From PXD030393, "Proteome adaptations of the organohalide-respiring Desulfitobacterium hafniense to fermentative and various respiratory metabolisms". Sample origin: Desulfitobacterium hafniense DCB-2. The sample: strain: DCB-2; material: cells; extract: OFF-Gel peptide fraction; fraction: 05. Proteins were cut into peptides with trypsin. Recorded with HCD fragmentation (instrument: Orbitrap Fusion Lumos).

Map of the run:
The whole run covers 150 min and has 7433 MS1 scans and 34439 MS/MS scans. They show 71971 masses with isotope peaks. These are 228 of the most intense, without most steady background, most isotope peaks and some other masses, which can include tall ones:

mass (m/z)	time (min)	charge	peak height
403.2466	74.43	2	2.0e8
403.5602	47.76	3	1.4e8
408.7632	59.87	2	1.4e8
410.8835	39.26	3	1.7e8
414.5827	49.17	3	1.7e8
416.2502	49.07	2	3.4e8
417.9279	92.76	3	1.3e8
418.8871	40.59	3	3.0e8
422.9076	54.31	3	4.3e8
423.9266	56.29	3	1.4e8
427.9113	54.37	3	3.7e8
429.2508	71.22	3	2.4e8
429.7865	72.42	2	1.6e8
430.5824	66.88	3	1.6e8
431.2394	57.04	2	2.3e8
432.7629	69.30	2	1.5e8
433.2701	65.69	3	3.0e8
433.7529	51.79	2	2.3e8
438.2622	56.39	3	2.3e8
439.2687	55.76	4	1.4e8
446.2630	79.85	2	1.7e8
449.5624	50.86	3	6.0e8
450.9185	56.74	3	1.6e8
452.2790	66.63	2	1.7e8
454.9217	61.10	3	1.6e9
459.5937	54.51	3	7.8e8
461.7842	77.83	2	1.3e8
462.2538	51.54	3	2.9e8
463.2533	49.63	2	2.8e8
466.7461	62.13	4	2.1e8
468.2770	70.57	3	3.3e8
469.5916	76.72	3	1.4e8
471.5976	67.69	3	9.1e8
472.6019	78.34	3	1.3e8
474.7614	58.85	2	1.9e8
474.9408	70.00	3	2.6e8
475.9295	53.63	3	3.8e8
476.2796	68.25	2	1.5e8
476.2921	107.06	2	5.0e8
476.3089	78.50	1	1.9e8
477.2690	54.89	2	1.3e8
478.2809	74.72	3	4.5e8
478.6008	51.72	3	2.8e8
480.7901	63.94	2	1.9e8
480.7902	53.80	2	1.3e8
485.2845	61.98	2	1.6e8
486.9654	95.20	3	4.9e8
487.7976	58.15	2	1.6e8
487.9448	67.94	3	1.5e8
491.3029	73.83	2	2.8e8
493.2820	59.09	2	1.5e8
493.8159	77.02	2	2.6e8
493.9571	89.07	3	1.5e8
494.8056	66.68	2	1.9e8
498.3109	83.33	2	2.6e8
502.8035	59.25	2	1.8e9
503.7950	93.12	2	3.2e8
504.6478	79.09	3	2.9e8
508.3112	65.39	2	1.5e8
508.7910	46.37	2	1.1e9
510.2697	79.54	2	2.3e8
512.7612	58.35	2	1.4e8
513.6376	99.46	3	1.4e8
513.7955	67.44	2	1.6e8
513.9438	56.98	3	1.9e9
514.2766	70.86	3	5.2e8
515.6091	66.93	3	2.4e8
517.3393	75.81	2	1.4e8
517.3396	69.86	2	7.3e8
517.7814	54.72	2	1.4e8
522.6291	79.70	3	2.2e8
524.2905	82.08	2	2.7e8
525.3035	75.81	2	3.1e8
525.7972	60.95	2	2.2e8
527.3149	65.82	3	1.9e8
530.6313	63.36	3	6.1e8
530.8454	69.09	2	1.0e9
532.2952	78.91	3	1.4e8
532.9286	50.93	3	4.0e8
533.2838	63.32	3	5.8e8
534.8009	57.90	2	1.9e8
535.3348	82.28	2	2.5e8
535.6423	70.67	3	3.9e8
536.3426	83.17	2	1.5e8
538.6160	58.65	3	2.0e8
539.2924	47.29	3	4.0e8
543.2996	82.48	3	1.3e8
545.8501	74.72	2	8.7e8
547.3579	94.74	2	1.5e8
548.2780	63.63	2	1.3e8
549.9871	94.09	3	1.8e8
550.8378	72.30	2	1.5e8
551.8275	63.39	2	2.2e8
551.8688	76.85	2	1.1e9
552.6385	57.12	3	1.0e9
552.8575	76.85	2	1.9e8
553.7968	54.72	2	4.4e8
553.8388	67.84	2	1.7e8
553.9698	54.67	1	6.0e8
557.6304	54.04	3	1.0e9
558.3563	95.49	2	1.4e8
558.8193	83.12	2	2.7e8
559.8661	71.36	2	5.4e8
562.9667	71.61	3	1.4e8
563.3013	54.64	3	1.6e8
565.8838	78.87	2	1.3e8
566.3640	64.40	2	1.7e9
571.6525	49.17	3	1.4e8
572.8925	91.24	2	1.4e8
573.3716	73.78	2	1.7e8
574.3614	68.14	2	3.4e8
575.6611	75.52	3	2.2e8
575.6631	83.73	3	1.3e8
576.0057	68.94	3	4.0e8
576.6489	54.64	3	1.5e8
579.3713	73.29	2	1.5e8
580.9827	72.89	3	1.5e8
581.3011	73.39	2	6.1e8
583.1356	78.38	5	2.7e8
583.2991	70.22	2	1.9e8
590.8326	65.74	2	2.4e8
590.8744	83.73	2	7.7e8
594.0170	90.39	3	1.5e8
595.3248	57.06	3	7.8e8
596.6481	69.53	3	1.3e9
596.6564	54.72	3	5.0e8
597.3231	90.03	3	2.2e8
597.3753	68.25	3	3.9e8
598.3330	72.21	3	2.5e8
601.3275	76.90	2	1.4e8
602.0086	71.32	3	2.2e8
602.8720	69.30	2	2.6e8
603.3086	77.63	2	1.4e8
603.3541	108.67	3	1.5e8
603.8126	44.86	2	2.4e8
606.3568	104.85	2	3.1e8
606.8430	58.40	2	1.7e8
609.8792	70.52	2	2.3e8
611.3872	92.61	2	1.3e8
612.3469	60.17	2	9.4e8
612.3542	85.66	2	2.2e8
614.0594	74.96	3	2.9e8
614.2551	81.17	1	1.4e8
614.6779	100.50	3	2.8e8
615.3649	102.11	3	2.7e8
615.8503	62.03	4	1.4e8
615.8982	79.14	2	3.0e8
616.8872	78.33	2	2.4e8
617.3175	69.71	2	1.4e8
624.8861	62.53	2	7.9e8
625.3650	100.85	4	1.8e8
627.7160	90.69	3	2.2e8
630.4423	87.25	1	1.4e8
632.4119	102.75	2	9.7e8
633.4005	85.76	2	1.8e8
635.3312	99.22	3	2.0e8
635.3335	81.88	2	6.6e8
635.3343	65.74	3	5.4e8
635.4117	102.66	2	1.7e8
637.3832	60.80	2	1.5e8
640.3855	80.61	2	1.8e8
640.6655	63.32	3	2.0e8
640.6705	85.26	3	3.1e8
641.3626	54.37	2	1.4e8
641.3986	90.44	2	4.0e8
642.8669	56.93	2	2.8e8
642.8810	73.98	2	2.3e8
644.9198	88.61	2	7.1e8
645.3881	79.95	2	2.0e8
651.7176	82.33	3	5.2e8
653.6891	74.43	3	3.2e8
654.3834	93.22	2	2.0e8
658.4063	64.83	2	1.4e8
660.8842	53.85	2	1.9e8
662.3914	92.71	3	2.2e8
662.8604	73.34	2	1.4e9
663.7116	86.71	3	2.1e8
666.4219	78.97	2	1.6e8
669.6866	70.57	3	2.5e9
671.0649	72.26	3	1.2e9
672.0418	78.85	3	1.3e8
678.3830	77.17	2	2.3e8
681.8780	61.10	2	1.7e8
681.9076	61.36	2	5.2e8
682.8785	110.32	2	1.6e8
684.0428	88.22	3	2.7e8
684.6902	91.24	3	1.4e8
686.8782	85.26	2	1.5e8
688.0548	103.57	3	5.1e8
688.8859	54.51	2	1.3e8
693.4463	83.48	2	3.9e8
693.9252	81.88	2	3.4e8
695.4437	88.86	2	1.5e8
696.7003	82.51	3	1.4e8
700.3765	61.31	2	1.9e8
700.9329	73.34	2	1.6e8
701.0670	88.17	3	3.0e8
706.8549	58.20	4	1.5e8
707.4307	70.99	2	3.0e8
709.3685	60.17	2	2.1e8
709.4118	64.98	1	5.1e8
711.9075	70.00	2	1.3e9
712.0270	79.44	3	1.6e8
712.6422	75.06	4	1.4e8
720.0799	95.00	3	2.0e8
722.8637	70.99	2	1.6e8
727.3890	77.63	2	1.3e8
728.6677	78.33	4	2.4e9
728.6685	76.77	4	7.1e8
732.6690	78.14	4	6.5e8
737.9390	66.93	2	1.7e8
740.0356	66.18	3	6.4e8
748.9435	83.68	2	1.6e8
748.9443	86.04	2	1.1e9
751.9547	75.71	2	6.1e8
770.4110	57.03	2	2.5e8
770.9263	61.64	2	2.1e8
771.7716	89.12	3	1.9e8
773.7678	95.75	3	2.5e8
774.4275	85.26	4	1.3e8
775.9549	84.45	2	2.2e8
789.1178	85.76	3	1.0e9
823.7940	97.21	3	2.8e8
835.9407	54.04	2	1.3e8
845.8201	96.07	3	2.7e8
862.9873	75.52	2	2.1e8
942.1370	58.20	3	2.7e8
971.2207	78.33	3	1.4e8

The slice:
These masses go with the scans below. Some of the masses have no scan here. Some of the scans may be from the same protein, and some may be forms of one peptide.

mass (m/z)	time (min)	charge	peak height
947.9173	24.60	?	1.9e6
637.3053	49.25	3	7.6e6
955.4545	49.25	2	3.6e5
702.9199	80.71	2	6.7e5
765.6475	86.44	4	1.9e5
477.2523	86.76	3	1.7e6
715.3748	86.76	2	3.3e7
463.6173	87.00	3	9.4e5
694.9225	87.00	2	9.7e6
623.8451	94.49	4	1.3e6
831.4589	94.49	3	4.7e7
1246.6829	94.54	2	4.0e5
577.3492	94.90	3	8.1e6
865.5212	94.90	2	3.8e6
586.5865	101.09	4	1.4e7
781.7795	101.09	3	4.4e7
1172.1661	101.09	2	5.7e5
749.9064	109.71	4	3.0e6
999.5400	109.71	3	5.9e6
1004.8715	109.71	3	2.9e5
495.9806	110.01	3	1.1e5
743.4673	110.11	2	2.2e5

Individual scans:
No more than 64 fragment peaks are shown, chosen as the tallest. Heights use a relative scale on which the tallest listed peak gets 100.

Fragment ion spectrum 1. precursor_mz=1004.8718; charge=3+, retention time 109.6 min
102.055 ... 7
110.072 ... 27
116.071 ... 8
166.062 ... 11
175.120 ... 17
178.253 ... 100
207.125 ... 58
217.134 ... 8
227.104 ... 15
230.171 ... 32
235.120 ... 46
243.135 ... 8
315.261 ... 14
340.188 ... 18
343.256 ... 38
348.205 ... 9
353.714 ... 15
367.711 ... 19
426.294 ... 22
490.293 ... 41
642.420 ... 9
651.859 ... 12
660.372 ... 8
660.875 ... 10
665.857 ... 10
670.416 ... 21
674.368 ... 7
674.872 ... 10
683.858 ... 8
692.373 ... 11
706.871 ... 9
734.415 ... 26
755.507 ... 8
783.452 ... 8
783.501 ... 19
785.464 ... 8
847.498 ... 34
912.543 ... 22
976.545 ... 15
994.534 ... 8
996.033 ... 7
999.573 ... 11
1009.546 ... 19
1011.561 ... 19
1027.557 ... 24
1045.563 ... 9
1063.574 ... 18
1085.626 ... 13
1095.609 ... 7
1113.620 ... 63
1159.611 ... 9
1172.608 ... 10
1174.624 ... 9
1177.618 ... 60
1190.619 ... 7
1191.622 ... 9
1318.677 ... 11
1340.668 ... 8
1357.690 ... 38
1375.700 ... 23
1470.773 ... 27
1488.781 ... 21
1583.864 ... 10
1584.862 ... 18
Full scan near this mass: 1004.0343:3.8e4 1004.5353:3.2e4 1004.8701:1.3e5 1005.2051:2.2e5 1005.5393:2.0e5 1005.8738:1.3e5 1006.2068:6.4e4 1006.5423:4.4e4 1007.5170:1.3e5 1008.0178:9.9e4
Assignment: [+229.1629]-LM[+15.9949]PFIESNPHLLGQYP[+15.9949]EILNQAAR
Confidence: 65%
Runners-up: none in contention
Source protein: Electron-transferring-flavoprotein dehydrogenase (Dhaf_2774, B8FX79), if the peptide is right
Interpreted peaks: imm E = 102.055, imm H = 110.072, y_1 = 175.120, internal-PH-CO = 207.125, intact tag = 230.171, internal-PH = 235.120, internal-IE = 243.135, a_1 = 315.261, b_1 = 343.256, internal-PHL = 348.205, b_2-CH4SO = 426.294, b_2 = 490.293, b_4-CH4SO = 670.416, b_4 = 734.415, b_5-CH4SO = 783.501, y_7 = 785.464, b_5 = 847.498, b_6-CH4SO = 912.543, b_6 = 976.545, b_7-CH4SO = 999.573, y_9-H2O = 1009.546, y_9 = 1027.557, b_7-H2O = 1045.563, b_7 = 1063.574, b_8-CH4SO = 1113.620, b_8-H2O = 1159.611, y_10-H2O = 1172.608, b_8 = 1177.618, y_10 = 1190.619, y_10+i = 1191.622, y_11 = 1318.677, y_12-H2O = 1357.690, y_12 = 1375.700, y_13-H2O = 1470.773, y_13 = 1488.781, y_14-H2O = 1583.864, y_14-H2O+i = 1584.862

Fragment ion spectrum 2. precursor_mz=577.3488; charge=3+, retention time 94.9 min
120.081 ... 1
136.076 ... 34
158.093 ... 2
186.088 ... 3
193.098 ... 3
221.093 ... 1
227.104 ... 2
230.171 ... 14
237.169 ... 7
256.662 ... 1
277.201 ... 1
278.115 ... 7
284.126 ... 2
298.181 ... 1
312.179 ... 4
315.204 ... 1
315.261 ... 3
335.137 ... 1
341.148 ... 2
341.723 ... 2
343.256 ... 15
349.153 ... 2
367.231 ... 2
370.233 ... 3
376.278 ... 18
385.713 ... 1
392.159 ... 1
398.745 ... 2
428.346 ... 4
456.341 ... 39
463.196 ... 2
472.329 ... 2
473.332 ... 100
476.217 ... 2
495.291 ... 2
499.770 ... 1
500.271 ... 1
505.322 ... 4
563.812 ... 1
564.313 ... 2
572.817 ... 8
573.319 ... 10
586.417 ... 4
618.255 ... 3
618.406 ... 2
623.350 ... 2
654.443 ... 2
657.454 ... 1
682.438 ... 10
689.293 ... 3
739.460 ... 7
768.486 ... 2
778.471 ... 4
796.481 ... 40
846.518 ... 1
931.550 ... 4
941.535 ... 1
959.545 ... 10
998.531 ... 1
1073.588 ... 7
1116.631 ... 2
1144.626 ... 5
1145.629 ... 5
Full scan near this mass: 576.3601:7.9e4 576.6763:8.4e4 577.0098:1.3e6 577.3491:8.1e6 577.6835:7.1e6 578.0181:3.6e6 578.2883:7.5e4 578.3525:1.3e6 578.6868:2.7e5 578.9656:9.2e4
Assignment: [+229.1629]-LIPEGGYNAIPK[+229.1629]
Confidence: 99%
Runners-up: none in contention
Source protein: Electron-transferring-flavoprotein dehydrogenase (Dhaf_2774, B8FX79)
Interpreted peaks: imm Y = 136.076, internal-NA-CO = 158.093, internal-NA = 186.088, internal-GY-CO = 193.098, internal-GY = 221.093, internal-PE = 227.104, intact tag = 230.171, y_2²⁺ = 237.169, internal-YN = 278.115, internal-PEG = 284.126, a_1 = 315.261, internal-GYN = 335.137, internal-PEGG = 341.148, b_1 = 343.256, internal-YNA = 349.153, y_1 = 376.278, internal-GGYN = 392.159, a_2 = 428.346, b_2 = 456.341, y_2 = 473.332, y_3 = 586.417, internal-PEGGYN = 618.255, a_4 = 654.443, y_4 = 657.454, b_4 = 682.438, b_5 = 739.460, a_6 = 768.486, b_6-H2O = 778.471, b_6 = 796.481, a_7 = 931.550, b_7-H2O = 941.535, b_7 = 959.545, b_8 = 1073.588, a_9 = 1116.631, b_9 = 1144.626, b_9+i = 1145.629

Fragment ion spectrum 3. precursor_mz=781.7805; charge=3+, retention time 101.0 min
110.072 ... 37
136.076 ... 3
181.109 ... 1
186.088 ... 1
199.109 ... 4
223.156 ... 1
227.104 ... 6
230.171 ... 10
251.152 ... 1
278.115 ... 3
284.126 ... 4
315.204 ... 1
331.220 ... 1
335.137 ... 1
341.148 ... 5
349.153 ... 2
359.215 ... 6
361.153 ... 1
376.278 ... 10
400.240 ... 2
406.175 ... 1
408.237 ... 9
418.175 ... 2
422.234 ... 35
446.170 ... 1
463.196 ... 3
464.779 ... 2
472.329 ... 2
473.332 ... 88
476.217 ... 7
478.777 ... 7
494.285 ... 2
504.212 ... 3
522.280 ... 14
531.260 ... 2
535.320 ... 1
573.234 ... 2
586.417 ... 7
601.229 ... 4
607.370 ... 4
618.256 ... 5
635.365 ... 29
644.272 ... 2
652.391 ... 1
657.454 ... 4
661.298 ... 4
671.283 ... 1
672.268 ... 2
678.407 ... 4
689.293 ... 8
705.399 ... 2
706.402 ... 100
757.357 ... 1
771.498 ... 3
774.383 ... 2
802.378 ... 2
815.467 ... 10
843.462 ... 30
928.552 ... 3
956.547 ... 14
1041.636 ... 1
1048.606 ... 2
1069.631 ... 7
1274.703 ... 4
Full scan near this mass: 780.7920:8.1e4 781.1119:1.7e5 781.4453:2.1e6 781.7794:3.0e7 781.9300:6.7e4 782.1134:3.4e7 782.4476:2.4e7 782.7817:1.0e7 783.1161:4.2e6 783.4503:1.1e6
Compared with scan 2, this peptide measures about 613.30 Da heavier. Shared peaks include scan 2's y_1, y_2, y_3 and y_4. Shifted by that mass: that scan's b_1 to 956.547 (b_6 here), b_2 to 1069.631 (b_7 here).
Assignment: [+229.1629]-EYLAHLIPEGGYNAIPK[+229.1629]
Confidence: 99%
Runners-up: none in contention
Source protein: Electron-transferring-flavoprotein dehydrogenase (Dhaf_2774, B8FX79)
Interpreted peaks: imm H = 110.072, imm Y = 136.076, internal-NA = 186.088, internal-PE-CO = 199.109, internal-HL-CO = 223.156, internal-PE = 227.104, intact tag = 230.171, internal-HL = 251.152, internal-YN = 278.115, internal-PEG = 284.126, a_1 = 331.220, internal-GYN = 335.137, internal-PEGG = 341.148, internal-YNA = 349.153, b_1 = 359.215, y_1 = 376.278, internal-GYNA = 406.175, b_5²⁺ = 422.234, y_2 = 473.332, b_6²⁺ = 478.777, a_2 = 494.285, internal-PEGGY = 504.212, b_2 = 522.280, b_7²⁺ = 535.320, y_3 = 586.417, a_3 = 607.370, internal-PEGGYN = 618.256, b_3 = 635.365, y_4 = 657.454, a_4 = 678.407, b_4 = 706.402, y_5 = 771.498, a_5 = 815.467, b_5 = 843.462, a_6 = 928.552, b_6 = 956.547, a_7 = 1041.636, y_8 = 1048.606, b_7 = 1069.631, y_10 = 1274.703

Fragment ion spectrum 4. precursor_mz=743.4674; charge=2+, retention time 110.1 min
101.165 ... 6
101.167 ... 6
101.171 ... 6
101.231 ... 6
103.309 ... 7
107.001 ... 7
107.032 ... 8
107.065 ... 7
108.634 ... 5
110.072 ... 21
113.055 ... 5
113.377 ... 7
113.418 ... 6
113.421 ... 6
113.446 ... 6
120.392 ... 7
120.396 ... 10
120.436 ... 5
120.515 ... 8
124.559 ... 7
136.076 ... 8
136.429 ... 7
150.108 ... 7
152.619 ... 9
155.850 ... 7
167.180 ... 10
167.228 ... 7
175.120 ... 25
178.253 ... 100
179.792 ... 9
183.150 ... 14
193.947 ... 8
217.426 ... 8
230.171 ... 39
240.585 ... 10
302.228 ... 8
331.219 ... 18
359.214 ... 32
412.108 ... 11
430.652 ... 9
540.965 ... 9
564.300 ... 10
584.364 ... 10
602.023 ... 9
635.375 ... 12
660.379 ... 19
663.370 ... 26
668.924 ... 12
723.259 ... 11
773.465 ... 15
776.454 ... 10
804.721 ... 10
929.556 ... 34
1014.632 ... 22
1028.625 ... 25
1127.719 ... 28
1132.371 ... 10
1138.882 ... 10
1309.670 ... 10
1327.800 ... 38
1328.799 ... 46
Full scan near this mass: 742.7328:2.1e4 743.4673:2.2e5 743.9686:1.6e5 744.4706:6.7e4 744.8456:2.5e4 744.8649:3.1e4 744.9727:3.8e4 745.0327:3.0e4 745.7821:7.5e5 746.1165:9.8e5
Assignment: [+229.1629]-ELSTIVGVIAVR
Confidence: 99%
Runners-up: none in contention
Source protein: Major facilitator superfamily MFS_1 (Dhaf_0817, B8FWZ4)
Interpreted peaks: y_1 = 175.120, intact tag = 230.171, a_1 = 331.219, b_1 = 359.214, b_4 = 660.379, b_5 = 773.465, b_7 = 929.556, y_10 = 1014.632, b_8 = 1028.625, y_11 = 1127.719

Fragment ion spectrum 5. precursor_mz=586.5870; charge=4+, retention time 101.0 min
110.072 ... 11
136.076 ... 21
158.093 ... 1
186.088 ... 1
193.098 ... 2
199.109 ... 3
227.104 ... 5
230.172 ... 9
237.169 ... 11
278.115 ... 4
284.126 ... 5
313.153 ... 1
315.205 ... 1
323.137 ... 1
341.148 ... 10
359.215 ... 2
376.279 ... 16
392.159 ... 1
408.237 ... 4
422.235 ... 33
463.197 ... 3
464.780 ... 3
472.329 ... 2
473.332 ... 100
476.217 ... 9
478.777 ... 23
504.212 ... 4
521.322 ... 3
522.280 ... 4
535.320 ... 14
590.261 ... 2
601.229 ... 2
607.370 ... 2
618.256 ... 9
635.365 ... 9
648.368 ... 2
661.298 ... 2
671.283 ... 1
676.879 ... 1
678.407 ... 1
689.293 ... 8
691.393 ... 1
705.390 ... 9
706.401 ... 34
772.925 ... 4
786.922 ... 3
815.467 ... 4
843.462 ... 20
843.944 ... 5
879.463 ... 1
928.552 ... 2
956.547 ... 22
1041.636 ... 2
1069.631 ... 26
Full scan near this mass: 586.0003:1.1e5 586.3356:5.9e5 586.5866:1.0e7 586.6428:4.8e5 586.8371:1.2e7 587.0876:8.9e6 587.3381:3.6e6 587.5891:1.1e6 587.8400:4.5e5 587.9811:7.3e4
The same neutral mass as scan 3, at another charge and at about the same time. The peaks in common include that scan's b_5, b_5²⁺, b_6, b_6²⁺, b_7, b_7²⁺, y_1 and y_2.
Assignment: [+229.1629]-EYLAHLIPEGGYNAIPK[+229.1629]
Confidence: 99%
Runners-up: none in contention
Source protein: Electron-transferring-flavoprotein dehydrogenase (Dhaf_2774, B8FX79)
Interpreted peaks: imm H = 110.072, imm Y = 136.076, internal-NA-CO = 158.093, internal-NA = 186.088, internal-PE-CO = 199.109, internal-PE = 227.104, intact tag = 230.172, y_2²⁺ = 237.169, internal-YN = 278.115, internal-PEG = 284.126, internal-PEGG = 341.148, b_1 = 359.215, y_1 = 376.279, internal-GGYN = 392.159, b_5²⁺ = 422.235, y_2 = 473.332, b_6²⁺ = 478.777, internal-PEGGY = 504.212, b_2 = 522.280, b_7²⁺ = 535.320, a_3 = 607.370, internal-PEGGYN = 618.256, b_3 = 635.365, b_9²⁺ = 648.368, b_10²⁺ = 676.879, a_4 = 678.407, b_11²⁺ = 705.390, b_4 = 706.401, b_12²⁺ = 786.922, a_5 = 815.467, b_5 = 843.462, b_13²⁺ = 843.944, b_14²⁺ = 879.463, a_6 = 928.552, b_6 = 956.547, a_7 = 1041.636, b_7 = 1069.631

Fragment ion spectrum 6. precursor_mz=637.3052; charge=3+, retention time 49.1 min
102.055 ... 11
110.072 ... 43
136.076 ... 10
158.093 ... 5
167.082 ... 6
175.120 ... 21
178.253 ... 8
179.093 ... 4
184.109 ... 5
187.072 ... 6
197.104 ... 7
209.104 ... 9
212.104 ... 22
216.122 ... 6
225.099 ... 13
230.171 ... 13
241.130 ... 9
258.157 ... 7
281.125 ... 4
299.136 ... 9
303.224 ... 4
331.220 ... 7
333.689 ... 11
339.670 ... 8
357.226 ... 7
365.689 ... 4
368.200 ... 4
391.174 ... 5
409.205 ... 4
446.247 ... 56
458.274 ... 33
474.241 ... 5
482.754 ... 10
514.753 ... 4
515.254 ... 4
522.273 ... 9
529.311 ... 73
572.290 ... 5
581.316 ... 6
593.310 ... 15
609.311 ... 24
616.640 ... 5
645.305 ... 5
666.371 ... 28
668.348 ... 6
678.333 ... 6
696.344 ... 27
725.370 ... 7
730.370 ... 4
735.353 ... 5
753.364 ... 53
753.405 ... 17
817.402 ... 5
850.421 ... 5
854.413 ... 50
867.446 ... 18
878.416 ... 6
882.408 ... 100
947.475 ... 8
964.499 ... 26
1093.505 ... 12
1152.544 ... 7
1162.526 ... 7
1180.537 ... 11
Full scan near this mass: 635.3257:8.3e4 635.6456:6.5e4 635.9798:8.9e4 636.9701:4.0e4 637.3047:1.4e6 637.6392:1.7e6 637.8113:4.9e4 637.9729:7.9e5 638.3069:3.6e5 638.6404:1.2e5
Assignment: [+229.1629]-TDYSGEPNSHATVM[+15.9949]R
Confidence: 99%
Runners-up: none in contention
Source protein: Agmatinase (Dhaf_0178, B8FZG3)
Interpreted peaks: imm E = 102.055, imm H = 110.072, imm Y = 136.076, y_1-NH3 = 158.093, y_1 = 175.120, internal-PN-CO = 184.109, internal-GE = 187.072, internal-SH-CO = 197.104, internal-HA = 209.104, internal-PN = 212.104, internal-SH = 225.099, intact tag = 230.171, y_2-CH4SO = 258.157, internal-PNS-H2O = 281.125, internal-PNS = 299.136, a_1 = 303.224, b_1 = 331.220, y_6-CH4SO²⁺ = 333.689, y_3-CH4SO = 357.226, y_6²⁺ = 365.689, y_7²⁺ = 409.205, b_2 = 446.247, y_4-CH4SO = 458.274, y_9-CH4SO²⁺ = 482.754, y_9²⁺ = 514.753, y_9²⁺+i = 515.254, y_4 = 522.273, y_5-CH4SO = 529.311, a_3 = 581.316, y_5 = 593.310, b_3 = 609.311, y_6-CH4SO = 666.371, a_4 = 668.348, b_4-H2O = 678.333, b_4 = 696.344, a_5 = 725.370, y_6 = 730.370, b_5-H2O = 735.353, b_5 = 753.364, y_7-CH4SO = 753.405, y_7 = 817.402, a_6 = 854.413, y_8-CH4SO = 867.446, b_6 = 882.408, y_9-CH4SO = 964.499, b_8 = 1093.505, a_9 = 1152.544, b_9-H2O = 1162.526, b_9 = 1180.537

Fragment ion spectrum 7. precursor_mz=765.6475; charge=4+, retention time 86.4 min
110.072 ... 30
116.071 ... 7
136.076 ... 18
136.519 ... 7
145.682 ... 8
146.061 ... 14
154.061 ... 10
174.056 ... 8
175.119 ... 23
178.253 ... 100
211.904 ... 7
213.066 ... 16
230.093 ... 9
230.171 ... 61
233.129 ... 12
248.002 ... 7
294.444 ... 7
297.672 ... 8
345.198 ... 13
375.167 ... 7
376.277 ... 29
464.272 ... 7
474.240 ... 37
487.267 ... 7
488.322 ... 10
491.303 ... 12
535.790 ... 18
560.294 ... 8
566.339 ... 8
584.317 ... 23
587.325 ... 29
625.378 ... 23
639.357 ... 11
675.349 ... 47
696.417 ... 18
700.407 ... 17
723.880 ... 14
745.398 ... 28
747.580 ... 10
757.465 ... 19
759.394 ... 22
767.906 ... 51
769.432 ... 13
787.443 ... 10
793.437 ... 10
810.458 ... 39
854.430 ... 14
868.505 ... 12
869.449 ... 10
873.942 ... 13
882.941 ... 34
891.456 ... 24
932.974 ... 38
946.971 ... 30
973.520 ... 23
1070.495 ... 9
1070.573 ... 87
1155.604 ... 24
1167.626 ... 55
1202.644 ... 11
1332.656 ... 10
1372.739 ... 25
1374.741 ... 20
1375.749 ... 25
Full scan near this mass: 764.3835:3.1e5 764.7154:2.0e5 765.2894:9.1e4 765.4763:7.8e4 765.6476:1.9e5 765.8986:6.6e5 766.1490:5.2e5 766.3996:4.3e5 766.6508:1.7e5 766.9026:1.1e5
Assignment: [+229.1629]-DEILSAGYRDPAW[+3.9949]GQPPYNAHTVLR
Confidence: 90%
Runners-up: none in contention
Source protein: Electron-transferring-flavoprotein dehydrogenase (Dhaf_2774, B8FX79)
Interpreted peaks: imm H = 110.072, imm Y = 136.076, y_1 = 175.119, intact tag = 230.171, b_1 = 345.198, internal-PYN = 375.167, b_2 = 474.240, y_8²⁺ = 487.267, y_4 = 488.322, y_9²⁺ = 535.790, y_10²⁺ = 584.317, b_3 = 587.325, y_5 = 625.378, b_10²⁺ = 675.349, y_6 = 696.417, b_4 = 700.407, b_11²⁺ = 723.880, b_12²⁺ = 759.394, b_5-H2O = 769.432, b_5 = 787.443, y_7-NH3 = 793.437, y_7 = 810.458, b_13²⁺ = 854.430, b_14-H2O²⁺ = 873.942, b_14²⁺ = 882.941, b_15²⁺ = 946.971, y_8 = 973.520, y_9 = 1070.573, y_10 = 1167.626, b_10-NH3 = 1332.656

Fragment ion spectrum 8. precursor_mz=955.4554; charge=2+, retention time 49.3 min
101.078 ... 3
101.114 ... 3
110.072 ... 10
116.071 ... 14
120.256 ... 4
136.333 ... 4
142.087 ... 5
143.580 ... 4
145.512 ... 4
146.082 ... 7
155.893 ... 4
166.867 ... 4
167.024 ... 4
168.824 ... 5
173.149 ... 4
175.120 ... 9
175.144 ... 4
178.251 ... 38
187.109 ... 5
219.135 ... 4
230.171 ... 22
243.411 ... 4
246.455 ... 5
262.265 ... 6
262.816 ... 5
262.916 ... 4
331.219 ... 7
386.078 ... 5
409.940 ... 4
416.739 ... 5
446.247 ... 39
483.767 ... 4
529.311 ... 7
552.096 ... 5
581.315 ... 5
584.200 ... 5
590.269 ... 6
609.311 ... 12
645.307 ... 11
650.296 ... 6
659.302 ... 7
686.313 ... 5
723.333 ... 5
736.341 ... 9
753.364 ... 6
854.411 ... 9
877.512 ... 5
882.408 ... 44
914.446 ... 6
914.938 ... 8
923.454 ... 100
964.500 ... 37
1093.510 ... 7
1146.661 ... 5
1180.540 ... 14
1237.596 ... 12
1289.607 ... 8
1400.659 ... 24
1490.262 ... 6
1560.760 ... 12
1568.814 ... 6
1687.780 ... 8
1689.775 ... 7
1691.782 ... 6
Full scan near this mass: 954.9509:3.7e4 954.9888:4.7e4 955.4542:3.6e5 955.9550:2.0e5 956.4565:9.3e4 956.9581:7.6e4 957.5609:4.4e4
Same neutral mass as scan 6, at another charge and at about the same time. Shared peaks include scan 6's b_1, b_2, b_3, b_5, b_6, b_8, b_9 and y_1.
Assignment: [+229.1629]-TDYSGEPNSHATVM[+15.9949]R
Confidence: 99%
Runners-up: none in contention
Source protein: Agmatinase (Dhaf_0178, B8FZG3)
Interpreted peaks: imm H = 110.072, y_1 = 175.120, intact tag = 230.171, b_1 = 331.219, b_2 = 446.247, y_5-CH4SO = 529.311, a_3 = 581.315, b_3 = 609.311, b_10-H2O²⁺ = 650.296, b_10²⁺ = 659.302, b_11-NH3²⁺ = 686.313, b_12-H2O²⁺ = 736.341, b_5 = 753.364, a_6 = 854.411, b_6 = 882.408, parent-CH4SO²⁺ = 923.454, y_9-CH4SO = 964.500, b_8 = 1093.510, b_9 = 1180.540, y_12-CH4SO = 1237.596, y_13-CH4SO = 1400.659

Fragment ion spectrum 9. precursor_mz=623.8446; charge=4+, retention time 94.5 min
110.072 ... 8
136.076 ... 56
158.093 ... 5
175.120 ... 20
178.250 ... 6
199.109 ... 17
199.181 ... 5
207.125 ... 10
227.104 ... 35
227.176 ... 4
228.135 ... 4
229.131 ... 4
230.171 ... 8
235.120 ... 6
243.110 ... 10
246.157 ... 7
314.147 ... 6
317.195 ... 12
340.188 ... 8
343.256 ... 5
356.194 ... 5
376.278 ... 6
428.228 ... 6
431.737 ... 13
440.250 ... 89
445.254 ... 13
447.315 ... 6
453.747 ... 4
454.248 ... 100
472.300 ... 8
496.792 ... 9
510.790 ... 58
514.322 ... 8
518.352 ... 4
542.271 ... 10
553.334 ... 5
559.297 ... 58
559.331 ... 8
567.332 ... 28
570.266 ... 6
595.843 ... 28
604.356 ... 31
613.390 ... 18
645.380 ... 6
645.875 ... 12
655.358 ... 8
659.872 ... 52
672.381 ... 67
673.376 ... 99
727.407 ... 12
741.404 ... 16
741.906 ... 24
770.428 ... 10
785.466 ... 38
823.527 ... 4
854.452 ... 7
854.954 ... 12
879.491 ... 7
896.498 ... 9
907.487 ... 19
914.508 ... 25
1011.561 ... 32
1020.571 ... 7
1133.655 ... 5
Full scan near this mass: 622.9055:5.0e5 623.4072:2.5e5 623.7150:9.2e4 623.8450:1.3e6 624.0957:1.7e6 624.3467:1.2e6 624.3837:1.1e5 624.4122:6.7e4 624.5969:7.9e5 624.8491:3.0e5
Assignment: [+229.1629]-IESNPHLLGQYPEILNQAAR
Confidence: 99%
Runners-up: none in contention
Source protein: Electron-transferring-flavoprotein dehydrogenase (Dhaf_2774, B8FX79)
Interpreted peaks: imm H = 110.072, imm Y = 136.076, y_1-NH3 = 158.093, y_1 = 175.120, internal-PE-CO = 199.109, internal-LL-CO = 199.181, internal-PH-CO = 207.125, internal-PE = 227.104, internal-LL = 227.176, internal-LN = 228.135, y_2-NH3 = 229.131, intact tag = 230.171, internal-PH = 235.120, internal-NQ = 243.110, y_2 = 246.157, internal-NQA = 314.147, y_3 = 317.195, internal-PEI = 340.188, b_1 = 343.256, internal-LNQ = 356.194, y_4-NH3 = 428.228, y_4 = 445.254, b_6²⁺ = 454.248, b_2 = 472.300, b_7²⁺ = 510.790, y_5-NH3 = 542.271, y_5 = 559.297, b_3 = 559.331, b_8²⁺ = 567.332, b_9²⁺ = 595.843, a_4 = 645.380, b_4-H2O = 655.358, b_10²⁺ = 659.872, y_6 = 672.381, b_4 = 673.376, b_11²⁺ = 741.404, b_11²⁺+i = 741.906, b_5 = 770.428, y_7 = 785.466, b_13²⁺ = 854.452, b_13²⁺+i = 854.954, a_6 = 879.491, y_8-H2O = 896.498, b_6 = 907.487, y_8 = 914.508, y_9 = 1011.561, b_7 = 1020.571, b_8 = 1133.655

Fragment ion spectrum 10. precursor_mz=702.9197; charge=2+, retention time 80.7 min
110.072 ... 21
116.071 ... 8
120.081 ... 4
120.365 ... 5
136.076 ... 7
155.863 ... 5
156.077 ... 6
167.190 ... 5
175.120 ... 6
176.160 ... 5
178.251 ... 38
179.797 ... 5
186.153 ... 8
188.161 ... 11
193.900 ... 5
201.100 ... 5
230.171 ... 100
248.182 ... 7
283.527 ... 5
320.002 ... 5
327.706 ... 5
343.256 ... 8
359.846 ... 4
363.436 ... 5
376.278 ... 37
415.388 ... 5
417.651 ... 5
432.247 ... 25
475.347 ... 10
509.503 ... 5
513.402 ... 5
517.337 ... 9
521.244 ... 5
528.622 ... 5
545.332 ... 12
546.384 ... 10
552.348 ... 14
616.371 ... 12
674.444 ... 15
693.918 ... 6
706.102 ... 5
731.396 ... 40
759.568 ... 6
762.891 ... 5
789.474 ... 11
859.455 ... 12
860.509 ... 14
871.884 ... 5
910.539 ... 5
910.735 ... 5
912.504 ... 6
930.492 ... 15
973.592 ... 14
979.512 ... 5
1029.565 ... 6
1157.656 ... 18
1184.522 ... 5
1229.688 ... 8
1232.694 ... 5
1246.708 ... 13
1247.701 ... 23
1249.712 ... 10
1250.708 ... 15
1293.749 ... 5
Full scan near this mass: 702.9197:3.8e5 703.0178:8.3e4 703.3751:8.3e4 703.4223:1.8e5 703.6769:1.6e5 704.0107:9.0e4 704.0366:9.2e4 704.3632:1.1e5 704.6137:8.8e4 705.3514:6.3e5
Assignment: [+229.1629]-W[+15.9949]LADQAVK[+229.1629]
Confidence: 90%
Runners-up: none in contention
Source protein: Electron-transferring-flavoprotein dehydrogenase (Dhaf_2774, B8FX79)
Interpreted peaks: intact tag = 230.171, y_1 = 376.278, b_1 = 432.247, y_2 = 475.347, a_2 = 517.337, b_2 = 545.332, y_3 = 546.384, b_3 = 616.371, y_4 = 674.444, parent-H2O²⁺ = 693.918, b_4 = 731.396, y_5 = 789.474, b_5 = 859.455, y_6 = 860.509, b_6 = 930.492, y_7 = 973.592, b_7 = 1029.565

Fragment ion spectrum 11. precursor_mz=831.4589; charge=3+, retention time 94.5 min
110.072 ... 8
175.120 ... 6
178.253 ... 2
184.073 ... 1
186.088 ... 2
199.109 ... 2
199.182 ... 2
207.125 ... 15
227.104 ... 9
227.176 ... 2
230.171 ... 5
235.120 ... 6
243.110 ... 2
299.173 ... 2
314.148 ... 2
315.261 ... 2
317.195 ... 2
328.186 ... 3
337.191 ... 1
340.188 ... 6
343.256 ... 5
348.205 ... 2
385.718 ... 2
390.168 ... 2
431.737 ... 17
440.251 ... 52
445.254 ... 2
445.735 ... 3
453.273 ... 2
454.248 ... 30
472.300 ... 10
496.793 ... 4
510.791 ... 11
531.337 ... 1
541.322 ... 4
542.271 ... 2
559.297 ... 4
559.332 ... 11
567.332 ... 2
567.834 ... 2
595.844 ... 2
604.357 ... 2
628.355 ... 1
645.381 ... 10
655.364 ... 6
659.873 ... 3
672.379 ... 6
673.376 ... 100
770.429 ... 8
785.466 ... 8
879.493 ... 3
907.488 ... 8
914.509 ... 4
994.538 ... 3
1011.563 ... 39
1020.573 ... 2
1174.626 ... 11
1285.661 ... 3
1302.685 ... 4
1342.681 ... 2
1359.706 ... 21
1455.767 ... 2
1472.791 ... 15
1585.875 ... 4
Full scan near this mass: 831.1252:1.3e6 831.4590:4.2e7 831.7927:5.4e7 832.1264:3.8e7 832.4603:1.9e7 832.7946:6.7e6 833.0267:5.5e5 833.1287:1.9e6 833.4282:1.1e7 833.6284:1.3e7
Same neutral mass as scan 9, in a different charge state and at about the same time. Shared peaks include that scan's y_1, y_3, y_4, y_5, y_6, y_7, y_8 and y_9.
Assignment: [+229.1629]-IESNPHLLGQYPEILNQAAR
Confidence: 99%
Runners-up: none in contention
Source protein: Electron-transferring-flavoprotein dehydrogenase (Dhaf_2774, B8FX79)
Interpreted peaks: imm H = 110.072, y_1 = 175.120, internal-GQ = 186.088, internal-PE-CO = 199.109, internal-LL-CO = 199.182, internal-PH-CO = 207.125, internal-PE = 227.104, internal-LL = 227.176, intact tag = 230.171, internal-PH = 235.120, internal-NQ = 243.110, internal-LGQ = 299.173, internal-NQA = 314.148, a_1 = 315.261, y_3 = 317.195, internal-PEI = 340.188, b_1 = 343.256, internal-PHL = 348.205, internal-YPE = 390.168, y_4 = 445.254, b_6-NH3²⁺ = 445.735, internal-PEIL = 453.273, b_6²⁺ = 454.248, b_2 = 472.300, b_7²⁺ = 510.791, a_3 = 531.337, b_3-H2O = 541.322, y_5-NH3 = 542.271, y_5 = 559.297, b_3 = 559.332, b_8²⁺ = 567.332, b_8²⁺+i = 567.834, b_9²⁺ = 595.844, a_4 = 645.381, b_4-H2O = 655.364, b_10²⁺ = 659.873, y_6 = 672.379, b_4 = 673.376, b_5 = 770.429, y_7 = 785.466, a_6 = 879.493, b_6 = 907.488, y_8 = 914.509, y_9-NH3 = 994.538, y_9 = 1011.563, b_7 = 1020.573, y_10 = 1174.626, y_11-NH3 = 1285.661, y_11 = 1302.685, y_12-NH3 = 1342.681, y_12 = 1359.706, y_13-NH3 = 1455.767, y_13 = 1472.791, y_14 = 1585.875

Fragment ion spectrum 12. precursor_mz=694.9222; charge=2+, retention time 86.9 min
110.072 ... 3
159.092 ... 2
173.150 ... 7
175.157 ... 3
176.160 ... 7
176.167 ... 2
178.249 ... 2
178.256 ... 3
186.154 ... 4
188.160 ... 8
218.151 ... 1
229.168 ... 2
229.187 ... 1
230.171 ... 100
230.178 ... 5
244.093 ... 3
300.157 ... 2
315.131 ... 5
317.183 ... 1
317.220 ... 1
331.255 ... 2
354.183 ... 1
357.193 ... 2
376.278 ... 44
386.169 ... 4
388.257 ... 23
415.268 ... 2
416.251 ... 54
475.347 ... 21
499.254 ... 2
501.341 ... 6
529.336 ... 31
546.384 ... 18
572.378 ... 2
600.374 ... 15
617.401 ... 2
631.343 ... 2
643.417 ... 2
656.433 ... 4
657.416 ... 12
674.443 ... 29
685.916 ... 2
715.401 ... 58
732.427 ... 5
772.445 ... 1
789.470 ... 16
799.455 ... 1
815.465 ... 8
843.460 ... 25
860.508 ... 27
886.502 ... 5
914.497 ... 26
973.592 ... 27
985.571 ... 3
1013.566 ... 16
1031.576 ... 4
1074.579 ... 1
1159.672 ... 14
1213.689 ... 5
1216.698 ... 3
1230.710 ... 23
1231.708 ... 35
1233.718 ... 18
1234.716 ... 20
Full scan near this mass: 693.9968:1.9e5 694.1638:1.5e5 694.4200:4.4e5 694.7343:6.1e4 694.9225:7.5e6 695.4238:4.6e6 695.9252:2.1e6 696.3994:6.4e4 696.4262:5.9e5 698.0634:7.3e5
Compared with scan 10, the neutral mass is about 16.00 Da lighter. Recurring here: that scan's y_1, y_2, y_3, y_4, y_5, y_6 and y_7. Moved by the same mass: scan 10's b_1 to 416.251, b_2 to 529.336, b_3 to 600.374, b_4 to 715.401, b_5 to 843.460.
Assignment: [+229.1629]-WLADQAVK[+229.1629]
Confidence: 99%
Runners-up: none in contention
Source protein: Electron-transferring-flavoprotein dehydrogenase (Dhaf_2774, B8FX79)
Interpreted peaks: imm W = 159.092, intact tag = 230.171, internal-DQ = 244.093, internal-LAD = 300.157, internal-ADQ = 315.131, y_1 = 376.278, internal-ADQA = 386.169, a_1 = 388.257, b_1 = 416.251, y_2 = 475.347, a_2 = 501.341, b_2 = 529.336, y_3 = 546.384, a_3 = 572.378, b_3 = 600.374, y_4-H2O = 656.433, y_4-NH3 = 657.416, y_4 = 674.443, parent-H2O²⁺ = 685.916, b_4 = 715.401, y_5-NH3 = 772.445, y_5 = 789.470, a_5 = 815.465, b_5 = 843.460, y_6 = 860.508, a_6 = 886.502, b_6 = 914.497, y_7 = 973.592, a_7 = 985.571, b_7 = 1013.566

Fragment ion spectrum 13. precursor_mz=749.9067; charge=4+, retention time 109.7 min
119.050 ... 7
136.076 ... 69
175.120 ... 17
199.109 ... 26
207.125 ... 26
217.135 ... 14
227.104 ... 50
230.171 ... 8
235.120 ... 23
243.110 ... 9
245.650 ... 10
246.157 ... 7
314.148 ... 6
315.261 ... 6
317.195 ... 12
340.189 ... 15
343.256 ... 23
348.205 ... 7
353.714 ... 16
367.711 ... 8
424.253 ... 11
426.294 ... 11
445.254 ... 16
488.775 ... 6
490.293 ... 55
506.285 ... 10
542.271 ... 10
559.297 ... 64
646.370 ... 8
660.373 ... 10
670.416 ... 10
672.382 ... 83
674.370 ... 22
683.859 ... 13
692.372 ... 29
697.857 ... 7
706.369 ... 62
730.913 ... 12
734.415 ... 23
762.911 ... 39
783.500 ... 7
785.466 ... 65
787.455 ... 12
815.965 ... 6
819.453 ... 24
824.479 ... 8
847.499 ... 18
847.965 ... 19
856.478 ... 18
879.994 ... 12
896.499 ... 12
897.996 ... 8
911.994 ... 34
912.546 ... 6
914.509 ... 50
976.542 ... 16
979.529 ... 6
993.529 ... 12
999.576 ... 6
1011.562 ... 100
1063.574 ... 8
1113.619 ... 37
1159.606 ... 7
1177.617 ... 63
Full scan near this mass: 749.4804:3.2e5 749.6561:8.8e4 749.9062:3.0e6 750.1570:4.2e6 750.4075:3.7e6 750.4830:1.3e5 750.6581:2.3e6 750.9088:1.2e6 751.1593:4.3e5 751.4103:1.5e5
Against scan 11, this peptide measures about 504.24 Da heavier. The peaks in common include scan 11's y_1, y_3, y_4, y_5, y_6, y_7, y_8 and y_9. Shifted by that mass, divided by the ion's charge: scan 11's b_2 to 976.542 (b_6 here), b_3 to 1063.574 (b_7 here), b_4 to 1177.617 (b_8 here), b_6²⁺ to 706.369 (b_10²⁺ here), b_7²⁺ to 762.911 (b_11²⁺ here).
Assignment: [+229.1629]-LM[+15.9949]PFIESNPHLLGQYPEILNQAAR
Confidence: 99%
Runners-up: none in contention
Source protein: Electron-transferring-flavoprotein dehydrogenase (Dhaf_2774, B8FX79)
Interpreted peaks: imm Y = 136.076, y_1 = 175.120, internal-PE-CO = 199.109, internal-PH-CO = 207.125, internal-PE = 227.104, intact tag = 230.171, internal-PH = 235.120, internal-NQ = 243.110, y_2 = 246.157, internal-NQA = 314.148, a_1 = 315.261, y_3 = 317.195, internal-PEI = 340.189, b_1 = 343.256, internal-PHL = 348.205, b_2-CH4SO = 426.294, y_4 = 445.254, b_2 = 490.293, y_9²⁺ = 506.285, y_5-NH3 = 542.271, y_5 = 559.297, internal-PHLLGQ = 646.370, b_4-CH4SO = 670.416, y_6 = 672.382, b_10-NH3²⁺ = 697.857, b_10²⁺ = 706.369, b_4 = 734.415, b_11²⁺ = 762.911, b_5-CH4SO = 783.500, y_7 = 785.466, b_12²⁺ = 819.453, b_5 = 847.499, b_13²⁺ = 847.965, y_8-H2O = 896.499, b_14²⁺ = 911.994, b_6-CH4SO = 912.546, y_8 = 914.509, b_6 = 976.542, b_15²⁺ = 993.529, b_7-CH4SO = 999.576, y_9 = 1011.562, b_7 = 1063.574, b_8-CH4SO = 1113.619, b_8-H2O = 1159.606, b_8 = 1177.617

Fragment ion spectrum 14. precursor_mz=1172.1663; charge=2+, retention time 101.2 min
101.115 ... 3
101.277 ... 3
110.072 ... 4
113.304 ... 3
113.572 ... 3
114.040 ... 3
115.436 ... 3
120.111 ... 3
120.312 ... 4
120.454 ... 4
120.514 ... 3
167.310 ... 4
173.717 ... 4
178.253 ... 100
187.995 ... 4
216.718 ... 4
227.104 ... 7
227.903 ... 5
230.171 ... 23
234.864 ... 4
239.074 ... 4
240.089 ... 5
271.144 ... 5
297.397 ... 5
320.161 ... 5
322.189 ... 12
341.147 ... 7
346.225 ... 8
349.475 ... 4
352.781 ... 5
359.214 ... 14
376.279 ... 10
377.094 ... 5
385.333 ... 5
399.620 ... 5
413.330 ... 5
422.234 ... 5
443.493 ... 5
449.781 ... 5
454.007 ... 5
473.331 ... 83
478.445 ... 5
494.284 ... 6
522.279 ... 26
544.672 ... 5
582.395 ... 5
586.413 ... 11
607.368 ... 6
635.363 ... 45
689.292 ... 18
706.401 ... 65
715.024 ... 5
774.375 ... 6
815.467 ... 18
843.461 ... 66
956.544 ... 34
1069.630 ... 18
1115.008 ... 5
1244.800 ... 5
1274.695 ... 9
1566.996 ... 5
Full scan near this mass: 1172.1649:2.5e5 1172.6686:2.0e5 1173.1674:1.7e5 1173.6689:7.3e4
The same neutral mass as scan 5, at another charge and at about the same time. The peaks in common include scan 5's b_2, b_3, b_4, b_5, b_6, b_7, y_1 and y_2.
Assignment: [+229.1629]-EYLAHLIPEGGYNAIPK[+229.1629]
Confidence: 99%
Runners-up: none in contention
Source protein: Electron-transferring-flavoprotein dehydrogenase (Dhaf_2774, B8FX79)
Interpreted peaks: imm H = 110.072, internal-PE = 227.104, intact tag = 230.171, internal-LAH = 322.189, internal-PEGG = 341.147, b_1 = 359.214, y_1 = 376.279, y_2 = 473.331, a_2 = 494.284, b_2 = 522.279, y_3 = 586.413, a_3 = 607.368, b_3 = 635.363, b_4 = 706.401, a_5 = 815.467, b_5 = 843.461, b_6 = 956.544, b_7 = 1069.630, y_10 = 1274.695

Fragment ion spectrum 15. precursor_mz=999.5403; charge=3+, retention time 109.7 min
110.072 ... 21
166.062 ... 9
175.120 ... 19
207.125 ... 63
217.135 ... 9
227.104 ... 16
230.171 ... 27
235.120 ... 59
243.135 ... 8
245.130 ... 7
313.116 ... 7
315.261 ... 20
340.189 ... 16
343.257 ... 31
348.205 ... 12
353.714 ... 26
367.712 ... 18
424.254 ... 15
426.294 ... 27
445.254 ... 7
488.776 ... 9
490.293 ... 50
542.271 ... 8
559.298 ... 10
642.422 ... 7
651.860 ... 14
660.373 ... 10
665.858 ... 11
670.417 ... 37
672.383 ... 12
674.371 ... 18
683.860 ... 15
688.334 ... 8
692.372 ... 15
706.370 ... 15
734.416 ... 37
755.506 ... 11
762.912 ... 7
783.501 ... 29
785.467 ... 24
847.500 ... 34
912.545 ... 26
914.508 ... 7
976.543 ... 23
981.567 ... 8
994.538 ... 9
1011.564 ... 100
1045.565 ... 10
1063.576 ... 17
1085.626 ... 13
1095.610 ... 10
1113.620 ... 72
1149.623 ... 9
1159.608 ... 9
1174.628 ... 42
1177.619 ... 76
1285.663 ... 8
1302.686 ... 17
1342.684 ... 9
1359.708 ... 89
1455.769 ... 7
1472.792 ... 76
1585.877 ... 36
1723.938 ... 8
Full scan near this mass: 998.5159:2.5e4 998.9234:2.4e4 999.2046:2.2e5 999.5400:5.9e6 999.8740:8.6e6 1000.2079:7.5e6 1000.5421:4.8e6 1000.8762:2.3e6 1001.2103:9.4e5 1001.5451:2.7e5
The same neutral mass as scan 13, in a different charge state and at about the same time. Recurring here: that scan's b_11²⁺, y_1, y_4, y_5, y_6, y_7, y_8 and y_9.
Assignment: [+229.1629]-LM[+15.9949]PFIESNPHLLGQYPEILNQAAR
Confidence: 99%
Runners-up: none in contention
Source protein: Electron-transferring-flavoprotein dehydrogenase (Dhaf_2774, B8FX79)
Interpreted peaks: imm H = 110.072, y_1 = 175.120, internal-PH-CO = 207.125, internal-PF-CO = 217.135, internal-PE = 227.104, intact tag = 230.171, internal-PH = 235.120, internal-IE = 243.135, internal-PF = 245.130, a_1 = 315.261, internal-PEI = 340.189, b_1 = 343.257, internal-PHL = 348.205, b_2-CH4SO = 426.294, y_4 = 445.254, b_2 = 490.293, y_5-NH3 = 542.271, y_5 = 559.298, b_4-CH4SO = 670.417, y_6 = 672.383, internal-PFIESN = 688.334, b_10²⁺ = 706.370, b_4 = 734.416, b_11²⁺ = 762.912, b_5-CH4SO = 783.501, y_7 = 785.467, b_5 = 847.500, b_6-CH4SO = 912.545, y_8 = 914.508, b_6 = 976.543, y_9-NH3 = 994.538, y_9 = 1011.564, b_7-H2O = 1045.565, b_7 = 1063.576, b_8-CH4SO = 1113.620, a_8 = 1149.623, b_8-H2O = 1159.608, y_10 = 1174.628, b_8 = 1177.619, y_11-NH3 = 1285.663, y_11 = 1302.686, y_12-NH3 = 1342.684, y_12 = 1359.708, y_13-NH3 = 1455.769, y_13 = 1472.792, y_14 = 1585.877

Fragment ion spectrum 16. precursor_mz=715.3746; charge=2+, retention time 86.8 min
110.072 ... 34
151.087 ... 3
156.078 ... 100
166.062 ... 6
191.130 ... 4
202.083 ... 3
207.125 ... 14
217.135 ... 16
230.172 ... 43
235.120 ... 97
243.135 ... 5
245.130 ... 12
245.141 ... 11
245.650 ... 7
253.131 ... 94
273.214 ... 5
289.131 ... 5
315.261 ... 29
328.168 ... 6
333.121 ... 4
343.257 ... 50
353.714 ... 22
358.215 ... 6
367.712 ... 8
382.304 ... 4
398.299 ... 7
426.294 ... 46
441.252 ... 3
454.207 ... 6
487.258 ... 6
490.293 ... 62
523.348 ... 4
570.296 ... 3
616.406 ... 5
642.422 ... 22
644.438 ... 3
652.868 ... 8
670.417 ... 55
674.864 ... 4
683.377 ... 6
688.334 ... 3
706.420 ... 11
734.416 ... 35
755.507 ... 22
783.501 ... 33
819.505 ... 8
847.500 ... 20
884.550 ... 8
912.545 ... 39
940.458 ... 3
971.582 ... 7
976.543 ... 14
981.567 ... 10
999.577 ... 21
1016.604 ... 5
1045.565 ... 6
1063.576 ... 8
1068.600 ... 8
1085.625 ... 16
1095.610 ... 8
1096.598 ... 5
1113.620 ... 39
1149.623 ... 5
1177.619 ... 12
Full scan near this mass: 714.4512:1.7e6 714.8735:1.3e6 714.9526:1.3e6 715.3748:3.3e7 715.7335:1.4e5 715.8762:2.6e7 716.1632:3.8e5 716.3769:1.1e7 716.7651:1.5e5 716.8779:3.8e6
Relative to scan 13, the neutral mass is about 1566.86 Da lighter. The peaks in common include scan 13's b_1, b_2, b_4, b_5, b_6, b_7 and b_8.
Assignment: [+229.1629]-LM[+15.9949]PFIESNPH
Confidence: 99%
Runners-up: none in contention
Source protein: Electron-transferring-flavoprotein dehydrogenase (Dhaf_2774, B8FX79)
Interpreted peaks: imm H = 110.072, y_1 = 156.078, internal-SN = 202.083, internal-PF-CO = 217.135, intact tag = 230.172, y_2-H2O = 235.120, internal-IE = 243.135, internal-PF = 245.130, y_2 = 253.131, a_1 = 315.261, b_1 = 343.257, internal-PFI = 358.215, b_2-CH4SO = 426.294, y_4 = 454.207, internal-PFIE = 487.258, b_2 = 490.293, b_3-CH4SO = 523.348, b_4-CH4SO = 670.417, parent-CH4SO²⁺ = 683.377, internal-PFIESN = 688.334, a_4 = 706.420, b_4 = 734.416, b_5-CH4SO = 783.501, a_5 = 819.505, b_5 = 847.500, b_6-CH4SO = 912.545, y_8 = 940.458, b_6 = 976.543, b_7-CH4SO = 999.577, b_7-H2O = 1045.565, b_7 = 1063.576, b_8-CH4SO = 1113.620, a_8 = 1149.623, b_8 = 1177.619

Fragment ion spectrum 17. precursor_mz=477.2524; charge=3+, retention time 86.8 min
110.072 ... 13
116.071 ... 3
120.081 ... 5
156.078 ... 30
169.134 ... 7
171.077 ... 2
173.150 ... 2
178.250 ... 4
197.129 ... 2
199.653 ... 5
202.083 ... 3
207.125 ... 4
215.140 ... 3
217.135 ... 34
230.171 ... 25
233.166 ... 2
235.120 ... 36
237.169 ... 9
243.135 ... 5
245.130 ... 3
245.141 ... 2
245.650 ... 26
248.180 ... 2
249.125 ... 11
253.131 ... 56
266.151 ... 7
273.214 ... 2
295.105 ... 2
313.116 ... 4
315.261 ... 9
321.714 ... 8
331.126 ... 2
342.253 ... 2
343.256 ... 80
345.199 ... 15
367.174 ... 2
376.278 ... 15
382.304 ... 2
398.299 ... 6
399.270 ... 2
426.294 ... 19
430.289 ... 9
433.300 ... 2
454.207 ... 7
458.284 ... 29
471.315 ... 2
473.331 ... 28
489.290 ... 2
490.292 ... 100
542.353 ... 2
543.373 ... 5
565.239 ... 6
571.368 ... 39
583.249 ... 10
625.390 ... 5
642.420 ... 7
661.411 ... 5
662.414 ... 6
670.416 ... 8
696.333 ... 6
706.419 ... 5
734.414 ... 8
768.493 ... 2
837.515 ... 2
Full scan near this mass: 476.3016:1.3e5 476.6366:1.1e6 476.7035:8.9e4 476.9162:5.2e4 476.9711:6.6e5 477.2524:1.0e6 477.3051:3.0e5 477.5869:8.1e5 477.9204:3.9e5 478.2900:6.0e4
The same neutral mass as scan 16, at another charge and at about the same time. Recurring here: scan 16's b_1, b_2, b_4, y_1, y_2 and y_4.
Assignment: [+229.1629]-LM[+15.9949]PFIESNPH
Confidence: 99%
Runners-up: none in contention
Source protein: Electron-transferring-flavoprotein dehydrogenase (Dhaf_2774, B8FX79)
Interpreted peaks: imm H = 110.072, imm F = 120.081, y_1 = 156.078, internal-SN = 202.083, internal-IE-CO = 215.140, internal-PF-CO = 217.135, intact tag = 230.171, y_2-H2O = 235.120, internal-IE = 243.135, internal-PF = 245.130, y_2 = 253.131, internal-ESN-H2O = 313.116, a_1 = 315.261, internal-ESN = 331.126, b_1 = 343.256, y_3 = 367.174, b_2-CH4SO = 426.294, y_4 = 454.207, b_2 = 490.292, y_5-H2O = 565.239, y_5 = 583.249, b_4-CH4SO = 670.416, y_6 = 696.333, a_4 = 706.419, b_4 = 734.414

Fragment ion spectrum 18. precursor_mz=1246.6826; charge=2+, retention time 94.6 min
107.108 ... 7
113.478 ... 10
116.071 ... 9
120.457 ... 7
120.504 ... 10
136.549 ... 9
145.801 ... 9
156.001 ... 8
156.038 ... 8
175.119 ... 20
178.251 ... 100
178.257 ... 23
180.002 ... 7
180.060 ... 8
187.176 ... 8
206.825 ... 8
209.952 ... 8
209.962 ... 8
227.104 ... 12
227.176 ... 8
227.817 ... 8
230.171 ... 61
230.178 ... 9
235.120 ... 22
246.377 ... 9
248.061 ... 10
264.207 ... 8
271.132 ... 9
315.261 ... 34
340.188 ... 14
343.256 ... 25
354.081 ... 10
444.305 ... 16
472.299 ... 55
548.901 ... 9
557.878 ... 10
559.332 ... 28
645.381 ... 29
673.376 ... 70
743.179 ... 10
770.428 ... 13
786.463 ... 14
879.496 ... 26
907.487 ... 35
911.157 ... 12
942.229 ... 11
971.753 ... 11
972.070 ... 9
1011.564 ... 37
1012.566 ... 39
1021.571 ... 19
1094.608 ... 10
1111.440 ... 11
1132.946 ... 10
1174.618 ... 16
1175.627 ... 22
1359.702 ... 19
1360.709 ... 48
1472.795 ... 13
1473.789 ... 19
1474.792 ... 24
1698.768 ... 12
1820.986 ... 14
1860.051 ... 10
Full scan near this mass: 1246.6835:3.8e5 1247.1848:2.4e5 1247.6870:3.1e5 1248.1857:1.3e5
Same neutral mass as scan 9, in a different charge state and at about the same time. The peaks in common include scan 9's b_1, b_2, b_3, b_4, b_5, b_6, y_1 and y_9.
Assignment: [+229.1629]-IESNPHLLGQYPEILNQAAR
Confidence: 99%
Runners-up: none in contention
Source protein: Electron-transferring-flavoprotein dehydrogenase (Dhaf_2774, B8FX79)
Interpreted peaks: y_1 = 175.119, intact tag = 230.171, a_1 = 315.261, internal-PEI = 340.188, b_1 = 343.256, a_2 = 444.305, b_2 = 472.299, b_3 = 559.332, a_4 = 645.381, b_4 = 673.376, b_5 = 770.428, a_6 = 879.496, b_6 = 907.487, y_9 = 1011.564, y_9+i = 1012.566, y_10 = 1174.618, y_10+i = 1175.627, y_12 = 1359.702, y_13 = 1472.795, y_13+i = 1473.789, y_13+2i = 1474.792, b_14 = 1820.986

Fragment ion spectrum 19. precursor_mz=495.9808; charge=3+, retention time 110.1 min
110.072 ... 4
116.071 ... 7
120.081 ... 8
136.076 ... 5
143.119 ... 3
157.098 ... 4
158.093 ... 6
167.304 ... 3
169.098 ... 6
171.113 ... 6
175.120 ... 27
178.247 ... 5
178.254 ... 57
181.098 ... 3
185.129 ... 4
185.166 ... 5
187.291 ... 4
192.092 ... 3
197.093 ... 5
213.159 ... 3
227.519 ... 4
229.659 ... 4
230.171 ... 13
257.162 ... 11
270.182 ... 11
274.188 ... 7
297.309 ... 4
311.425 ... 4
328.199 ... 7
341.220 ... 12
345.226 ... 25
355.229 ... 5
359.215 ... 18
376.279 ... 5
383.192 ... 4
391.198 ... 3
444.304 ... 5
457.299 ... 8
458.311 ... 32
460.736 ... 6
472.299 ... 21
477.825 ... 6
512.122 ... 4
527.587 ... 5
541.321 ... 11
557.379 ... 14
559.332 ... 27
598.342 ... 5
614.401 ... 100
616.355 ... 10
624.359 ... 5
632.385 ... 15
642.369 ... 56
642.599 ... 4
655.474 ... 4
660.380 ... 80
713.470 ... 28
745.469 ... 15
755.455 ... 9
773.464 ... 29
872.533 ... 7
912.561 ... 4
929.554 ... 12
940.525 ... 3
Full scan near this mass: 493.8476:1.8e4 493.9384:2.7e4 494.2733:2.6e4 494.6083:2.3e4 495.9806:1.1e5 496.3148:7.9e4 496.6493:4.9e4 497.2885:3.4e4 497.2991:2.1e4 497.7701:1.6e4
Same neutral mass as scan 4, at another charge and at about the same time. Shared peaks include scan 4's b_1, b_4, b_5, b_7 and y_1.
Assignment: [+229.1629]-ELSTIVGVIAVR
Confidence: 99%
Runners-up: none in contention
Source protein: Major facilitator superfamily MFS_1 (Dhaf_0817, B8FWZ4)
Interpreted peaks: internal-AV-CO = 143.119, internal-VG = 157.098, y_1-NH3 = 158.093, internal-AV = 171.113, y_1 = 175.120, internal-IA = 185.129, internal-IV-CO = 185.166, internal-IV = 213.159, y_4²⁺ = 229.659, intact tag = 230.171, y_2-NH3 = 257.162, internal-IVG = 270.182, y_2 = 274.188, y_3-NH3 = 328.199, internal-GVIA = 341.220, y_3 = 345.226, b_1 = 359.215, a_2 = 444.304, y_4 = 458.311, b_2 = 472.299, b_3-H2O = 541.321, y_5 = 557.379, b_3 = 559.332, y_6 = 614.401, a_4 = 632.385, b_4-H2O = 642.369, b_4 = 660.380, y_7 = 713.470, a_5 = 745.469, b_5-H2O = 755.455, b_5 = 773.464, b_6 = 872.533, b_7 = 929.554

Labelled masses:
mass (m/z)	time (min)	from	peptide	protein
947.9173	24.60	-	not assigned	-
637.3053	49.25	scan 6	[+229.1629]-TDYSGEPNSHATVM[+15.9949]R	Agmatinase (B8FZG3)
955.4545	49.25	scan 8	[+229.1629]-TDYSGEPNSHATVM[+15.9949]R	Agmatinase (B8FZG3)
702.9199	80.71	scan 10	[+229.1629]-W[+15.9949]LADQAVK[+229.1629]	Electron-transferring-flavoprotein dehydrogenase (B8FX79)
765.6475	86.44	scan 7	[+229.1629]-DEILSAGYRDPAW[+3.9949]GQPPYNAHTVLR	Electron-transferring-flavoprotein dehydrogenase (B8FX79)
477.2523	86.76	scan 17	[+229.1629]-LM[+15.9949]PFIESNPH	Electron-transferring-flavoprotein dehydrogenase (B8FX79)
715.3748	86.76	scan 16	[+229.1629]-LM[+15.9949]PFIESNPH	Electron-transferring-flavoprotein dehydrogenase (B8FX79)
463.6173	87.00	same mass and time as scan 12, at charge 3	[+229.1629]-WLADQAVK[+229.1629]	Electron-transferring-flavoprotein dehydrogenase (B8FX79)
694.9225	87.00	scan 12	[+229.1629]-WLADQAVK[+229.1629]	Electron-transferring-flavoprotein dehydrogenase (B8FX79)
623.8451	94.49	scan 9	[+229.1629]-IESNPHLLGQYPEILNQAAR	Electron-transferring-flavoprotein dehydrogenase (B8FX79)
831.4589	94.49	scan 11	[+229.1629]-IESNPHLLGQYPEILNQAAR	Electron-transferring-flavoprotein dehydrogenase (B8FX79)
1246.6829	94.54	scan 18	[+229.1629]-IESNPHLLGQYPEILNQAAR	Electron-transferring-flavoprotein dehydrogenase (B8FX79)
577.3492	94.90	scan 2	[+229.1629]-LIPEGGYNAIPK[+229.1629]	Electron-transferring-flavoprotein dehydrogenase (B8FX79)
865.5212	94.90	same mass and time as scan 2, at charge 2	[+229.1629]-LIPEGGYNAIPK[+229.1629]	Electron-transferring-flavoprotein dehydrogenase (B8FX79)
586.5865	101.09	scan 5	[+229.1629]-EYLAHLIPEGGYNAIPK[+229.1629]	Electron-transferring-flavoprotein dehydrogenase (B8FX79)
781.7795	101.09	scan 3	[+229.1629]-EYLAHLIPEGGYNAIPK[+229.1629]	Electron-transferring-flavoprotein dehydrogenase (B8FX79)
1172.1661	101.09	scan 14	[+229.1629]-EYLAHLIPEGGYNAIPK[+229.1629]	Electron-transferring-flavoprotein dehydrogenase (B8FX79)
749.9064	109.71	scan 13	[+229.1629]-LM[+15.9949]PFIESNPHLLGQYPEILNQAAR	Electron-transferring-flavoprotein dehydrogenase (B8FX79)
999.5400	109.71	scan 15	[+229.1629]-LM[+15.9949]PFIESNPHLLGQYPEILNQAAR	Electron-transferring-flavoprotein dehydrogenase (B8FX79)
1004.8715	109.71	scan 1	[+229.1629]-LM[+15.9949]PFIESNPHLLGQYP[+15.9949]EILNQAAR (uncertain)	Electron-transferring-flavoprotein dehydrogenase (B8FX79), if the peptide is right
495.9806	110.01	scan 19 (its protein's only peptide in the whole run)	[+229.1629]-ELSTIVGVIAVR	Major facilitator superfamily MFS_1 (B8FWZ4) (rests on one peptide)
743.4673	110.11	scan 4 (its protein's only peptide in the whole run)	[+229.1629]-ELSTIVGVIAVR	Major facilitator superfamily MFS_1 (B8FWZ4) (rests on one peptide)

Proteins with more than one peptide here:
- Scans 2, 3, 5, 7, 9, 10, 11, 12, 13, 14, 15, 16, 17 and 18: 7 peptides of Electron-transferring-flavoprotein dehydrogenase (Dhaf_2774, B8FX79). These scans cover residues 81-105, 111-118, 275-291 and 365-388 of its 430 residues. Scan 1 may belong here too.